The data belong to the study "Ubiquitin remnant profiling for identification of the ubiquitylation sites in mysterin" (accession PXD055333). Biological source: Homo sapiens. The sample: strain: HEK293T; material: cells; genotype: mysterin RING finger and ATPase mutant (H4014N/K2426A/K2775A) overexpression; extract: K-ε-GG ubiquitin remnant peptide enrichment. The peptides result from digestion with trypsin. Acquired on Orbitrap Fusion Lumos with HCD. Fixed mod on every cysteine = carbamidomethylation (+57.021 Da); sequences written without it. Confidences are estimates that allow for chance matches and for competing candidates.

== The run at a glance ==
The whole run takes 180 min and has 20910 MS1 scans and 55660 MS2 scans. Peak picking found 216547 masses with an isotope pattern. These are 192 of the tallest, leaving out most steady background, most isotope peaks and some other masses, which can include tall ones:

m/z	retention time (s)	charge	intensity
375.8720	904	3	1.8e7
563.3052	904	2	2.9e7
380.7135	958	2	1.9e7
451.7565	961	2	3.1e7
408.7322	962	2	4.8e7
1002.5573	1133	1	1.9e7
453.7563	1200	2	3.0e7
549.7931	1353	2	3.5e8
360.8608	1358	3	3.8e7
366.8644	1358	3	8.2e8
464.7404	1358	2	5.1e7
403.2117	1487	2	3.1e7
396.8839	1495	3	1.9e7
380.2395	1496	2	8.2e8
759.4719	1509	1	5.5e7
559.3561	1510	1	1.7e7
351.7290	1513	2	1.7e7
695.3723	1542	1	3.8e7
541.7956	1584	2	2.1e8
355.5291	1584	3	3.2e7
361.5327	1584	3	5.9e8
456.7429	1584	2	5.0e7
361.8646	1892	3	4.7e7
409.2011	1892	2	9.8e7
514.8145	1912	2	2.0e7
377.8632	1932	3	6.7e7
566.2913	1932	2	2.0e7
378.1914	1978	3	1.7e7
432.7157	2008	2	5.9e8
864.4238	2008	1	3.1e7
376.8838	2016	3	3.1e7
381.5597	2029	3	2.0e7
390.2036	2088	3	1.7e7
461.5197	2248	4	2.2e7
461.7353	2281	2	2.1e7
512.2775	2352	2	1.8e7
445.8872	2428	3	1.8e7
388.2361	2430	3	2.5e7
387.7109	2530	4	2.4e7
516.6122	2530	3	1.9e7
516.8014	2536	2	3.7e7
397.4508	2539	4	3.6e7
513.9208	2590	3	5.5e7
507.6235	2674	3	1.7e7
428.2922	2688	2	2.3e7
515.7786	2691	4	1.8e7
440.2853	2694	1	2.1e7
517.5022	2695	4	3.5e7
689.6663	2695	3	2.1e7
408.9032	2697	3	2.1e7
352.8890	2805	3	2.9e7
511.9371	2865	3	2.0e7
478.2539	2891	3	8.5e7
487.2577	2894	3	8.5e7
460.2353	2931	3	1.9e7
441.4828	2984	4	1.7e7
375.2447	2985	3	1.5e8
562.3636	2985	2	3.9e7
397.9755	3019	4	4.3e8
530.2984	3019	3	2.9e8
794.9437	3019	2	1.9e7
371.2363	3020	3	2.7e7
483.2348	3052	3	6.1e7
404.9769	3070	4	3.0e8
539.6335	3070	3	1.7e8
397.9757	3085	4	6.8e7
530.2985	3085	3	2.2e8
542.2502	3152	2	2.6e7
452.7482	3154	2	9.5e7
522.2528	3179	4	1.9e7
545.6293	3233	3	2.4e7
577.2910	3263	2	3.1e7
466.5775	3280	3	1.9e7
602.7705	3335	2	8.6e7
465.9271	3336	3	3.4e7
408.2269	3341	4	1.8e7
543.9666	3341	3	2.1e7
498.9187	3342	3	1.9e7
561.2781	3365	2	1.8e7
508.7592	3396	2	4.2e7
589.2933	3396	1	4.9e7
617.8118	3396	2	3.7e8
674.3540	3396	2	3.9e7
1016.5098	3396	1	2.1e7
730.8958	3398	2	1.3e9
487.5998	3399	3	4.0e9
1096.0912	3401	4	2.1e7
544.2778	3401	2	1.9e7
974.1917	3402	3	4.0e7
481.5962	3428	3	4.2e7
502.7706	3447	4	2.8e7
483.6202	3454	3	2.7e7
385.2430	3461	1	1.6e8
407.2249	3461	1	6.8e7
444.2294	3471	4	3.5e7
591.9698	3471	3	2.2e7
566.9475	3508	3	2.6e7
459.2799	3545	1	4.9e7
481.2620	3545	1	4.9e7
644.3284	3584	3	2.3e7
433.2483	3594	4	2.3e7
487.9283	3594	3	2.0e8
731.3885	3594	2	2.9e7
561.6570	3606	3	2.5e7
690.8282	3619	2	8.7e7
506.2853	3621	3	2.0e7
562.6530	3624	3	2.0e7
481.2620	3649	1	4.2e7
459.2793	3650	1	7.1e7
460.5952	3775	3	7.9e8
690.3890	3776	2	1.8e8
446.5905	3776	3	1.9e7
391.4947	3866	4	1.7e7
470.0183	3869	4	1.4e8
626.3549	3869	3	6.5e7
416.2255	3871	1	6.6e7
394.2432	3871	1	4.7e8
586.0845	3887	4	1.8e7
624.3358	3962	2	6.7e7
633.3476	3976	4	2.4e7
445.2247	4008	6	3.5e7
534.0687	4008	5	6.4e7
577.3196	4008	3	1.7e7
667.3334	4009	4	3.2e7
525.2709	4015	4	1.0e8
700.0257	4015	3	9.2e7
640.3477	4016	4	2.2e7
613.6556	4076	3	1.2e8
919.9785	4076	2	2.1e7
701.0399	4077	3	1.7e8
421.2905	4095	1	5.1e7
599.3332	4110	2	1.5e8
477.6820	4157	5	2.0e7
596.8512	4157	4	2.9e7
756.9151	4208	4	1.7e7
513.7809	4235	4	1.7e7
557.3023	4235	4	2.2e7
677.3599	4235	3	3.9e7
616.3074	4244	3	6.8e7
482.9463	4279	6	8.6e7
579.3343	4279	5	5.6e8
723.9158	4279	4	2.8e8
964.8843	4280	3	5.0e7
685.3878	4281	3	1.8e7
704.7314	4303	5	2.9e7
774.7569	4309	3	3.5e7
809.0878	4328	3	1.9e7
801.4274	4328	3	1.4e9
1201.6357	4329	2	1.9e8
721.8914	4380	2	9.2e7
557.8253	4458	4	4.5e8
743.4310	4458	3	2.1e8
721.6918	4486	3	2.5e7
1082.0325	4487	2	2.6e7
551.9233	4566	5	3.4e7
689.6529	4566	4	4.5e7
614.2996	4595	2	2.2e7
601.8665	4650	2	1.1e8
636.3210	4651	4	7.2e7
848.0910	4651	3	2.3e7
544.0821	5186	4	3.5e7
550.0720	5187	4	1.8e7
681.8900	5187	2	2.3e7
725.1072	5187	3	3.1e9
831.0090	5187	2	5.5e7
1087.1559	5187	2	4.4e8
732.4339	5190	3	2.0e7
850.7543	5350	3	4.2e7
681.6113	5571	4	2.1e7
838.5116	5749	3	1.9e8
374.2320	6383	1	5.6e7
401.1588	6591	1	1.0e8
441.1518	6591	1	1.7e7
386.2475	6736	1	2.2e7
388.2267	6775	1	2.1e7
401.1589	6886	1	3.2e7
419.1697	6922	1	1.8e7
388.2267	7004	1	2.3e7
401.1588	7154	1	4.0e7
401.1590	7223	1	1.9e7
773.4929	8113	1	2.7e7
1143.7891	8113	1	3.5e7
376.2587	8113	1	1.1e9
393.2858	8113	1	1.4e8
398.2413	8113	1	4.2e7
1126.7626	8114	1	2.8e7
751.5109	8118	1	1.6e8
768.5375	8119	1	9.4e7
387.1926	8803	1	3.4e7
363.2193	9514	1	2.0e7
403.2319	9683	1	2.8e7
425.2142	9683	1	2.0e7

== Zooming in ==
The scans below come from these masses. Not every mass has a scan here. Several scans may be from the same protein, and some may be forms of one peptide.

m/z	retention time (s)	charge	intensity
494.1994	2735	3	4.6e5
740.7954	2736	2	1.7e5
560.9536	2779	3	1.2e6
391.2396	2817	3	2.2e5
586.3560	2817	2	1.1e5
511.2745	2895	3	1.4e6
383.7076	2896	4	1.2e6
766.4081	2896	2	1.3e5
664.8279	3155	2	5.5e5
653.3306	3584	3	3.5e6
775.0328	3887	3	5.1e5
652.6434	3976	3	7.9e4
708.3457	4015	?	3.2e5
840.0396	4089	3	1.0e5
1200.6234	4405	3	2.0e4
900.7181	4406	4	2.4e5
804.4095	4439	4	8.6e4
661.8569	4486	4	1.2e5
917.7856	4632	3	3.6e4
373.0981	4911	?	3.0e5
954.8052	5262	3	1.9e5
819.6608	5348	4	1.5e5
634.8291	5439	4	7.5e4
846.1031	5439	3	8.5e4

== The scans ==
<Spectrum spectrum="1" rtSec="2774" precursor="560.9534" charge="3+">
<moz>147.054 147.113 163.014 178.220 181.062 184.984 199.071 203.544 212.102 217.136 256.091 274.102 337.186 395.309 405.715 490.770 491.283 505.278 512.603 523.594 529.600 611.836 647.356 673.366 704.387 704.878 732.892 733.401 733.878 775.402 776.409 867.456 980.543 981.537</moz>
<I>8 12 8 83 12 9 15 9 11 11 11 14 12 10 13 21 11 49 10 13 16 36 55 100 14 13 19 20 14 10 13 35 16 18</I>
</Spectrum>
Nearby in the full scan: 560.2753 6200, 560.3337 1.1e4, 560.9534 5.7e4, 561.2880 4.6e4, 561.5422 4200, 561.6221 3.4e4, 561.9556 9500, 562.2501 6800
Interpretation: [+42.0106]-SSGNAK[+114.0429]IGHPAPNFK (near certain, 99%)
From: Peroxiredoxin-1 (PRDX1, Q06830)
Ion assignments: y1 (147.113) | y4 (505.278) | y6 (673.366) | y6(2+) (337.186) | y7(2+) (405.715) | y8 (867.456) | y9 (980.543) | y9(2+) (490.770) | y10(2+) (611.836) | y11(2+) (647.356) | y12(2+) (704.387) | y13(2+) (732.892) | y14(2+) (776.409) | b3 (274.102) | b2-18 (199.071) | b3-18 (256.091) | PN internal (212.102) | y13(2+) isotope (733.401) | y9 isotope (981.537)

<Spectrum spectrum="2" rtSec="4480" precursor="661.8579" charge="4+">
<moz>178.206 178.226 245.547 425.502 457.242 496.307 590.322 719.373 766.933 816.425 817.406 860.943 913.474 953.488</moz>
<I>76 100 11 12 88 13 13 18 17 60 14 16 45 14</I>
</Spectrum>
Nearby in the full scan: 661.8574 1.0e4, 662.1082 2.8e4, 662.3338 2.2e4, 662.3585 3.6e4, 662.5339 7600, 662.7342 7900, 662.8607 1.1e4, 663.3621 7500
Interpretation: EAPAGALAAVLK[+114.0429]HSSTLPPESTQVR (toss-up, 60%) / something unlisted (toss-up, 40%)
From: Deoxyhypusine synthase (DHPS, P49366), if the peptide is right
Ion assignments: y5 (590.322) | y6 (719.373) | y7 (816.425) | y8 (913.474) | y8(2+) (457.242)

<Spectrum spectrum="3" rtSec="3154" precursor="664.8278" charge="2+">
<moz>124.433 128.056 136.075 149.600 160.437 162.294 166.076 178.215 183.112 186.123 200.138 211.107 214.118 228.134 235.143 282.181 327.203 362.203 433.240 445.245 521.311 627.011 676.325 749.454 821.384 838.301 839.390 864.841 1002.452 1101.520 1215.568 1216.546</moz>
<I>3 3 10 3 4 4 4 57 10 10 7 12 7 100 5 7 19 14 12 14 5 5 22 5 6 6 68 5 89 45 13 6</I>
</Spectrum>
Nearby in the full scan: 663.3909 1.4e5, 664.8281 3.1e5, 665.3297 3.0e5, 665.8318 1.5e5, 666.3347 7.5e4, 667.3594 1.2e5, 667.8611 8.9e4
Interpretation: INVYYNEATGGK (near certain, 99%)
From: Tubulin beta-4B chain (TUBB4B, P68371)
Ion assignments: y4 (362.203) | y5 (433.240) | y7 (676.325) | y8 (839.390) | y9 (1002.452) | y10 (1101.520) | y11 (1215.568) | b2 (228.134) | b3 (327.203) | y2-18 (186.123) | y8-18 (821.384) | b2-17 (211.107) | a2 (200.138) | NV internal (214.118) | immonium Y (136.075)

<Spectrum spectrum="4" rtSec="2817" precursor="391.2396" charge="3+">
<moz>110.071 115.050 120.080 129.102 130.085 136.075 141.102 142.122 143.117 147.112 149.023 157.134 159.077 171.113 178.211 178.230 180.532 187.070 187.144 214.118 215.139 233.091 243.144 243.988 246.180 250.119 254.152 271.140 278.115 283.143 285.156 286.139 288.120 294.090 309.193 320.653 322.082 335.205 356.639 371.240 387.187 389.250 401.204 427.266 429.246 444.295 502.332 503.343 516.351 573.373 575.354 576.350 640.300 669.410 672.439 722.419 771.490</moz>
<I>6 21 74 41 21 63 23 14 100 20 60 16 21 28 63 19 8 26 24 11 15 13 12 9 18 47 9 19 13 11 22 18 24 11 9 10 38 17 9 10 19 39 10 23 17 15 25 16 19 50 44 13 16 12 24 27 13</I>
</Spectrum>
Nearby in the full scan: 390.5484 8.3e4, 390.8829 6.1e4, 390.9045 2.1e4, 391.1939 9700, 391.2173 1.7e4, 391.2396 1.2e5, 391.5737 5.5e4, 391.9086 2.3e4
Interpretation: LTGEVVALK[+114.0429]K (near certain, 99%)
From: Cyclin-dependent kinase 2 (CDK2, P24941)
Ion assignments: y1 (147.112) | y2 (389.250) | y3 (502.332) | y4 (573.373) | y5 (672.439) | b2 (215.139) | b4 (401.204) | y1-18 (129.102) | y1-17 (130.085) | y2-18 (371.240) | b3-18 (254.152) | a2 (187.144)

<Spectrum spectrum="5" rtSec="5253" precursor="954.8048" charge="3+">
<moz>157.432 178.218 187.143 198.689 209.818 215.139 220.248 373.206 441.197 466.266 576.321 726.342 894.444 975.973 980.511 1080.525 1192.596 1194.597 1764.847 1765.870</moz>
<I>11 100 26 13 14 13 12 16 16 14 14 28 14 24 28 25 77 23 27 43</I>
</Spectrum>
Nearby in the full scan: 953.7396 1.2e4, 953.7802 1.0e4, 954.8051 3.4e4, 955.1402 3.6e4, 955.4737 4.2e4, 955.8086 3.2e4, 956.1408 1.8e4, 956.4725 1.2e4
Interpretation: TLGTPDEVVWPGVTSMPDYK[+114.0429]PSFPK (likely, 70%) / TLGTPDEVVWPGVTSMPDYKPSFPK[+114.0429] (long shot, 15%)
These differ only in where the modification sits.
From: Cyclin-dependent kinase 2 (CDK2, P24941)
Ion assignments under the best match: y7 (980.511) | y9 (1192.596) | y15 (1764.847) | y16(2+) (975.973) | b2 (215.139) | b4 (373.206) | b9-18 (894.444) | b10-18 (1080.525) | a2 (187.143) | PDEV internal (441.197) | PDEVVW internal (726.342)

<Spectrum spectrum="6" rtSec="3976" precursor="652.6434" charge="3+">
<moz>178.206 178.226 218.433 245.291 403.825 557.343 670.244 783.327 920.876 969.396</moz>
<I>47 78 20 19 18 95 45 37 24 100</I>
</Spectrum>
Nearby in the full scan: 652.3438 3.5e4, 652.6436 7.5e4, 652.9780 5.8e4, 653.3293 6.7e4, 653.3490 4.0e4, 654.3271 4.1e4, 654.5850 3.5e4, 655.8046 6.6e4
Interpretation: [-17.0265]-QHEEYIADMALDPAK[+114.0429]K (likely, 70%) / [-17.0265]-QHEEYIADMALDPAKK[+114.0429] (long shot, 20%)
These differ only in where the modification sits.
From: WD repeat-containing protein 55 (WDR55, Q9H6Y2)
Ion assignments under the best match: y4 (557.343) | b5 (670.244) | b6 (783.327) | b8 (969.396)

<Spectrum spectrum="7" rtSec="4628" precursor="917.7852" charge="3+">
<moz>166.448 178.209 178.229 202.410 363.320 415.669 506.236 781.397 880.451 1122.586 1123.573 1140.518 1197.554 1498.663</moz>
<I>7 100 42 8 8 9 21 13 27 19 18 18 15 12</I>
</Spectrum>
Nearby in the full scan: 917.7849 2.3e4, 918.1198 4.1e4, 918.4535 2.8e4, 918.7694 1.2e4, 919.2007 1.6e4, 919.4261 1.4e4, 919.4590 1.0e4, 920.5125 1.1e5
Interpretation: [+42.0106]-SYGRPPPDVEGMTSLK[+114.0429]VDNLTYR (very likely, 90%)
From: Serine/arginine-rich splicing factor 2 (SRSF2, Q01130)
Ion assignments: y6 (781.397) | y7 (880.451) | y8 (1122.586) | y19(2+) (1123.573) | b4 (506.236) | b10 (1140.518) | b11 (1197.554) | b14-18 (1498.663)

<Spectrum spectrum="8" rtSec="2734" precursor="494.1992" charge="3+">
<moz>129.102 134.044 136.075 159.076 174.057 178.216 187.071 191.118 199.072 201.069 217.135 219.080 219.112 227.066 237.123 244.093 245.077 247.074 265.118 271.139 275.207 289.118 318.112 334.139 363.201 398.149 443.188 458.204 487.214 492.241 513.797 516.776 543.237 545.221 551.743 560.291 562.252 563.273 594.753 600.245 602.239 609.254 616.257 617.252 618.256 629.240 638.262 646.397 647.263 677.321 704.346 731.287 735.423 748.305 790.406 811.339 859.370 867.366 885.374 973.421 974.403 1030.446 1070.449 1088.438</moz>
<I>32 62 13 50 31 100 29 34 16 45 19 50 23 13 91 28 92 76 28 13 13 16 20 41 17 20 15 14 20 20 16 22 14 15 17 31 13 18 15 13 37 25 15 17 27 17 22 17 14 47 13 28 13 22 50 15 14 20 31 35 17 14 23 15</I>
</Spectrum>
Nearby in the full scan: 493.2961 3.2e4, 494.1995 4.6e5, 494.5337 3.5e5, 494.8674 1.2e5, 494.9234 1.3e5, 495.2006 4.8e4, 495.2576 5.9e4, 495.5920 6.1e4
Interpretation: MDAFMHEK[+114.0429]NED (near certain, 99%)
From: Deoxyhypusine synthase (DHPS, P49366)
Ion assignments: y1 (134.044) | y5 (748.305) | y6 (885.374) | y6(2+) (443.188) | b2 (247.074) | b3 (318.112) | y2-18 (245.077) | y4-17 (602.239) | y5-17 (731.287) | y6-18 (867.366) | y9-17(2+) (609.254) | a2 (219.080) | DAF internal (334.139) | MHE internal (398.149) | AFMH internal (487.214) | FMHE internal (545.221)

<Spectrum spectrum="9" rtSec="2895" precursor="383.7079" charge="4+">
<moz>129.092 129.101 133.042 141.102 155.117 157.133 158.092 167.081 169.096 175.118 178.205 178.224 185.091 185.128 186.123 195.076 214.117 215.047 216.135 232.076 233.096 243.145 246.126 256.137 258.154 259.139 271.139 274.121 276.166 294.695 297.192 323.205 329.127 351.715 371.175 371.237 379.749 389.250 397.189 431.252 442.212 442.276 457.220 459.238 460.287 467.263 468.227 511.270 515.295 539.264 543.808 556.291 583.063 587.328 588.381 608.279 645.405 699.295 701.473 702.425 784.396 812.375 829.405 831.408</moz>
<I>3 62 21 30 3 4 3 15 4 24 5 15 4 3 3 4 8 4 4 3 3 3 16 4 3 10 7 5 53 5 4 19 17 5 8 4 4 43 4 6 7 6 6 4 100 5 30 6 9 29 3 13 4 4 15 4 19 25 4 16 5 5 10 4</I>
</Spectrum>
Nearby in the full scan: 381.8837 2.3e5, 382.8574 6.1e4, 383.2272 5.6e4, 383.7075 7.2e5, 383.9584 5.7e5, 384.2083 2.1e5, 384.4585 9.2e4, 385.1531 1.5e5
Interpretation: EMKPACIK[+114.0429]ALTR (very likely, 90%)
From: Mitochondrial Rho GTPase 1 (RHOT1, Q8IXI2)
Ion assignments: y1 (175.118) | y2 (276.166) | y3 (389.250) | y4 (460.287) | y5 (702.425) | y5(2+) (351.715) | y1-17 (158.092) | y2-18 (258.154) | y2-17 (259.139) | y3-18 (371.237) | y3-18(2+) (186.123) | y4-18 (442.276) | b3-18 (371.175) | b4-18 (468.227) | b5-18 (539.264) | b6-18 (699.295) | b7-18 (812.375) | a2 (233.096) | precursor(3+) (511.270) | PA-28 internal (141.102) | AL-28 internal (157.133) | PA internal (169.096) | AL internal (185.128) | AC internal (232.076) | CI-28 internal (246.126) | CI internal (274.121) | KPA internal (297.192) | PAC internal (329.127) | PACI internal (442.212) | KPAC internal (457.220) | immonium C(cam) (133.042)

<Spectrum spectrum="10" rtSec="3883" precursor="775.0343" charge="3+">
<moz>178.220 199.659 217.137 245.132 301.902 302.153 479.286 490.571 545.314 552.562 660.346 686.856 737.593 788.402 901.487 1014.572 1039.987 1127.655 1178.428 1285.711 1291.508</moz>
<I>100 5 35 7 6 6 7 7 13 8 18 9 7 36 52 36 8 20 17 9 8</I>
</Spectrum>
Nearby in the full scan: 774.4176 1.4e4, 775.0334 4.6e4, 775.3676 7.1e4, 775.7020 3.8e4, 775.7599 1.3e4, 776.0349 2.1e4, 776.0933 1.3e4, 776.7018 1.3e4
Interpretation: MLGETCADCGTILLQDK[+114.0429]QR (near certain, 99%)
From: Protein ZNRD2 (ZNRD2, O60232)
Ion assignments: y3 (545.314) | y4 (660.346) | y5 (788.402) | y6 (901.487) | y7 (1014.572) | y8 (1127.655) | y17(2+) (1039.987) | b2 (245.132) | b3 (302.153) | b11-18 (1178.428) | b12-18 (1291.508) | a2 (217.137)

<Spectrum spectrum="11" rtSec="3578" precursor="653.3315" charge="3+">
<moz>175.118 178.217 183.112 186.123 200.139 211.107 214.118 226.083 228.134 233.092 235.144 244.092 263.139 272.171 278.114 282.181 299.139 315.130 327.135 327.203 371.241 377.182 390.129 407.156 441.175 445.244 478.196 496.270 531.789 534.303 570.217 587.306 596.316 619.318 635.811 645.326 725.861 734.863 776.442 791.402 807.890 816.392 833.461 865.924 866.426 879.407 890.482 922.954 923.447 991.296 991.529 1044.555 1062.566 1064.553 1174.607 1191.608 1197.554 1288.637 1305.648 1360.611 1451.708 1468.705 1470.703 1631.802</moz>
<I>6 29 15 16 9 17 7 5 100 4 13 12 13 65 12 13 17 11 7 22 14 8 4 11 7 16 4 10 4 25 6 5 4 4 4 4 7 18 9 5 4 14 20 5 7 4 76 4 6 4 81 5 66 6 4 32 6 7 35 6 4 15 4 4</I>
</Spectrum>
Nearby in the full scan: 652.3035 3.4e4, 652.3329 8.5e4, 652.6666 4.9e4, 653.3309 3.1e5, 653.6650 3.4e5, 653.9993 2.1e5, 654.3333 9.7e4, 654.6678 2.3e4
Compared with scan 3, this peptide measures about 629.33 Da heavier. Shared peaks include scan 3's b2 and b3. Shifted by that mass: that scan's y4 to 991.529 (y8 here), y5 to 1062.566 (y9 here), y7 to 1305.648 (y11 here), y8 to 1468.705 (y12 here).
Interpretation: INVYYNEATGGK[+114.0429]YVPR (near certain, 99%)
From: Tubulin beta-4B chain (TUBB4B, P68371)
Ion assignments: y1 (175.118) | y2 (272.171) | y3 (371.241) | y3(2+) (186.123) | y4 (534.303) | y5 (776.442) | y6 (833.461) | y7 (890.482) | y8 (991.529) | y8(2+) (496.270) | y9 (1062.566) | y9(2+) (531.789) | y10 (1191.608) | y10(2+) (596.316) | y11 (1305.648) | y12 (1468.705) | y12(2+) (734.863) | y13(2+) (816.392) | y14(2+) (865.924) | y15(2+) (922.954) | b2 (228.134) | b3 (327.203) | y9-18 (1044.555) | y10-18(2+) (587.306) | y11-17 (1288.637) | y12-17 (1451.708) | y12-18(2+) (725.861) | y13-17(2+) (807.890) | b2-17 (211.107) | a2 (200.139) | NV internal (214.118) | NE-18 internal (226.083) | VY-28 internal (235.144) | NE internal (244.092) | VY internal (263.139) | YN internal (278.114) | YY-28 internal (299.139) | NEA internal (315.130) | YY internal (327.135) | NVY internal (377.182) | YNE internal (407.156) | YYN internal (441.175) | YYNE internal (570.217) | y14(2+) isotope (866.426)

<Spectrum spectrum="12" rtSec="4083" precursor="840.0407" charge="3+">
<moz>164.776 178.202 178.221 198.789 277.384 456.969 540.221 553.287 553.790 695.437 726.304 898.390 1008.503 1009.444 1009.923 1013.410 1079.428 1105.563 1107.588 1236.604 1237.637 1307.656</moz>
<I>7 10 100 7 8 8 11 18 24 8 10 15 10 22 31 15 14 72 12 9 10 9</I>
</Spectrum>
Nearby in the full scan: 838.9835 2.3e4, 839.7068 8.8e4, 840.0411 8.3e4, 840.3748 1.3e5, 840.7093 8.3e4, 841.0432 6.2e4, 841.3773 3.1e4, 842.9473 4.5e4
Interpretation: MMQEQMTGAAMAMPADTNK[+114.0429]AFK as its M+1 isotope (toss-up, 55%) / something unlisted (toss-up, 45%)
From: ER membrane protein complex subunit 3 (EMC3, Q9P0I2), if the peptide is right
Ion assignments: y8 (1008.503) | y9 (1105.563) | y9(2+) (553.287) | y10 (1236.604) | y11 (1307.656) | b10 (1079.428) | y9(2+) isotope (553.790)

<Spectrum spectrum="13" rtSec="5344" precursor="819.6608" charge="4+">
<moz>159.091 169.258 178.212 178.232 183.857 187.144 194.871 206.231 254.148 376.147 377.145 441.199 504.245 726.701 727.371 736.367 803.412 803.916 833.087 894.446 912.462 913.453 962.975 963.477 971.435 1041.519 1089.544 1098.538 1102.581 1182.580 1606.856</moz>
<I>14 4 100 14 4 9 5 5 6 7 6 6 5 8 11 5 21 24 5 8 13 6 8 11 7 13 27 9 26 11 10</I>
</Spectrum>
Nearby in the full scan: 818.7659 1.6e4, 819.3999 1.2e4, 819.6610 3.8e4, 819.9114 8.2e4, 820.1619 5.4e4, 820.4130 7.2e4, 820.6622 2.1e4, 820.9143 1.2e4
Interpretation: TLGTPDEVVWPGVTSMPDYKPSFPK[+114.0429]WAR (toss-up, 60%) / something unlisted (toss-up, 40%)
From: Cyclin-dependent kinase 2 (CDK2, P24941), if the peptide is right
Ion assignments: y8 (1102.581) | y12(2+) (803.412) | y15(2+) (962.975) | y18(2+) (1089.544) | y18(3+) (726.701) | y19(2+) (1182.580) | b9 (912.462) | b10 (1098.538) | b3-18 (254.148) | b9-18 (894.446) | a2 (187.144) | PDY internal (376.147) | PDEV internal (441.199) | PDYK internal (504.245) | immonium W (159.091) | y12(2+) isotope (803.916) | y15(2+) isotope (963.477)

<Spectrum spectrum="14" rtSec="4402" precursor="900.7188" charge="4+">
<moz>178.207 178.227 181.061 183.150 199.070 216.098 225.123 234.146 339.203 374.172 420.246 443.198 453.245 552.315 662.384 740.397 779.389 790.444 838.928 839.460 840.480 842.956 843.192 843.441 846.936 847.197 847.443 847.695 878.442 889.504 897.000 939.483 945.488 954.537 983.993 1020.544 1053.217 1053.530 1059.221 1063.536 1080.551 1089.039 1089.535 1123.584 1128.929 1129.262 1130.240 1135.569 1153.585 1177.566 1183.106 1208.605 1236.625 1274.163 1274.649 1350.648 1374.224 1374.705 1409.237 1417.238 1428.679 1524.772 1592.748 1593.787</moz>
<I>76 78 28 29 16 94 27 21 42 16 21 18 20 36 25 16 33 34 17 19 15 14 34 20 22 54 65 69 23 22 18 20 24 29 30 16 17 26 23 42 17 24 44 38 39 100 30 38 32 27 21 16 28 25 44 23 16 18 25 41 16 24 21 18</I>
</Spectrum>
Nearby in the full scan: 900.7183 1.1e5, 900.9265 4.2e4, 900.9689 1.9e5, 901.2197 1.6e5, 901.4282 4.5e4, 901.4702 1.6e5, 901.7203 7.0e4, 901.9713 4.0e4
Interpretation: SQPLQNVSTVLQKPNPLYNQNTDMVQK[+114.0429]SVSK (very likely, 90%)
From: Isoform 2 of Clathrin interactor 1 (CLINT1, Q14677-2)
Ion assignments: y2 (234.146) | y4 (420.246) | y5 (662.384) | y6 (790.444) | y7 (889.504) | y8 (1020.544) | y9 (1135.569) | y10 (1236.625) | y11 (1350.648) | y13 (1592.748) | y18(2+) (1089.039) | y24(2+) (1417.238) | y29(3+) (1128.929) | b2 (216.098) | y20-17(2+) (1208.605) | b2-17 (199.070) | QPL internal (339.203) | PLQN internal (453.245) | PLQNV internal (552.315) | y18(2+) isotope (1089.535) | y29(3+) isotope (1129.262)

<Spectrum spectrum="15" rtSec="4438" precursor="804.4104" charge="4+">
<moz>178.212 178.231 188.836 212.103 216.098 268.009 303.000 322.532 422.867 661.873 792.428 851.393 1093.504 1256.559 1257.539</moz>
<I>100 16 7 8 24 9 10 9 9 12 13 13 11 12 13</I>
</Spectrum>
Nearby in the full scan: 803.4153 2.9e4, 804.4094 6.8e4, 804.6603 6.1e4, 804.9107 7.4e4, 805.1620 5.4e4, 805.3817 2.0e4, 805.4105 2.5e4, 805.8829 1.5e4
Interpretation: SQPLQNVSTVLQK[+114.0429]PNPLYNQNTDM[+15.9949]VQK (toss-up, 60%) / something unlisted (toss-up, 40%)
From: Isoform 2 of Clathrin interactor 1 (CLINT1, Q14677-2), if the peptide is right
Ion assignments: y7 (851.393) | y9 (1093.504) | y10 (1256.559) | b2 (216.098)

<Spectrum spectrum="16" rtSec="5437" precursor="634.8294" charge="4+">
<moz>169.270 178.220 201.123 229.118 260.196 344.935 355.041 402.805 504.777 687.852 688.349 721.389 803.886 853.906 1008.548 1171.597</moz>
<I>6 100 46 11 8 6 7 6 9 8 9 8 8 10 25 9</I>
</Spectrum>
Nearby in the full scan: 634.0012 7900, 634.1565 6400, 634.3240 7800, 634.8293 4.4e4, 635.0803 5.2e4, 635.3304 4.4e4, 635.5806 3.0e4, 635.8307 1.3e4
Interpretation: DIFVK[+114.0429]LTTMAMYPHVTQADLK (very likely, 90%)
From: Mitochondrial Rho GTPase 1 (RHOT1, Q8IXI2)
Ion assignments: y2 (260.196) | y9 (1008.548) | y9(2+) (504.777) | y10 (1171.597) | y15(2+) (853.906) | b2 (229.118) | a2 (201.123)

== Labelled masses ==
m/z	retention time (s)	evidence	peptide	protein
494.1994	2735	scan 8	MDAFMHEK[+114.0429]NED	DHPS
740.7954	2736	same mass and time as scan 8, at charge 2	MDAFMHEK[+114.0429]NED	DHPS
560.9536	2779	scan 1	[+42.0106]-SSGNAK[+114.0429]IGHPAPNFK	PRDX1
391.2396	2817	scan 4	LTGEVVALK[+114.0429]K	CDK2
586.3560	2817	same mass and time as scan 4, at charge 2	LTGEVVALK[+114.0429]K	CDK2
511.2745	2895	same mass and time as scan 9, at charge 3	EMKPACIK[+114.0429]ALTR	RHOT1
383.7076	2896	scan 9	EMKPACIK[+114.0429]ALTR	RHOT1
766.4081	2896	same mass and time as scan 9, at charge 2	EMKPACIK[+114.0429]ALTR	RHOT1
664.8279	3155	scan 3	INVYYNEATGGK	TUBB4B
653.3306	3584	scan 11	INVYYNEATGGK[+114.0429]YVPR	TUBB4B
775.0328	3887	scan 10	MLGETCADCGTILLQDK[+114.0429]QR	ZNRD2
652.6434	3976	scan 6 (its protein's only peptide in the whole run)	[-17.0265]-QHEEYIADMALDPAK[+114.0429]K (site uncertain)	WDR55 (rests on one peptide)
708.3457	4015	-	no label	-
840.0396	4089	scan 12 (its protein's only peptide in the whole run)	MMQEQMTGAAMAMPADTNK[+114.0429]AFK as its M+1 isotope (uncertain)	EMC3, if the peptide is right (rests on one peptide)
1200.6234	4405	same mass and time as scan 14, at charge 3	SQPLQNVSTVLQKPNPLYNQNTDMVQK[+114.0429]SVSK	CLINT1
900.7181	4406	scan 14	SQPLQNVSTVLQKPNPLYNQNTDMVQK[+114.0429]SVSK	CLINT1
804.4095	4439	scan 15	SQPLQNVSTVLQK[+114.0429]PNPLYNQNTDM[+15.9949]VQK (uncertain)	CLINT1, if the peptide is right
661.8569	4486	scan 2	EAPAGALAAVLK[+114.0429]HSSTLPPESTQVR (uncertain)	DHPS, if the peptide is right
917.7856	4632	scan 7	[+42.0106]-SYGRPPPDVEGMTSLK[+114.0429]VDNLTYR	SRSF2
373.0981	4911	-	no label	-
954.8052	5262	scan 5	TLGTPDEVVWPGVTSMPDYK[+114.0429]PSFPK (site uncertain)	CDK2
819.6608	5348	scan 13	TLGTPDEVVWPGVTSMPDYKPSFPK[+114.0429]WAR (uncertain)	CDK2, if the peptide is right
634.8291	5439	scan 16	DIFVK[+114.0429]LTTMAMYPHVTQADLK	RHOT1
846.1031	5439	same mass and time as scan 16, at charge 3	DIFVK[+114.0429]LTTMAMYPHVTQADLK	RHOT1

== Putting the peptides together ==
- Scans 3 and 11: 2 peptides of Tubulin beta-4B chain (TUBB4B, P68371). These scans cover residues 47-62 of its 445 residues.
- Scans 4 and 5: 2 peptides of Cyclin-dependent kinase 2 (CDK2, P24941). These scans cover residues 25-34 and 218-242 of its 298 residues. Scan 13 may belong here too.
- Scans 9 and 16: 2 peptides of Mitochondrial Rho GTPase 1 (RHOT1, Q8IXI2). These scans cover residues 180-191 and 568-588 of its 618 residues.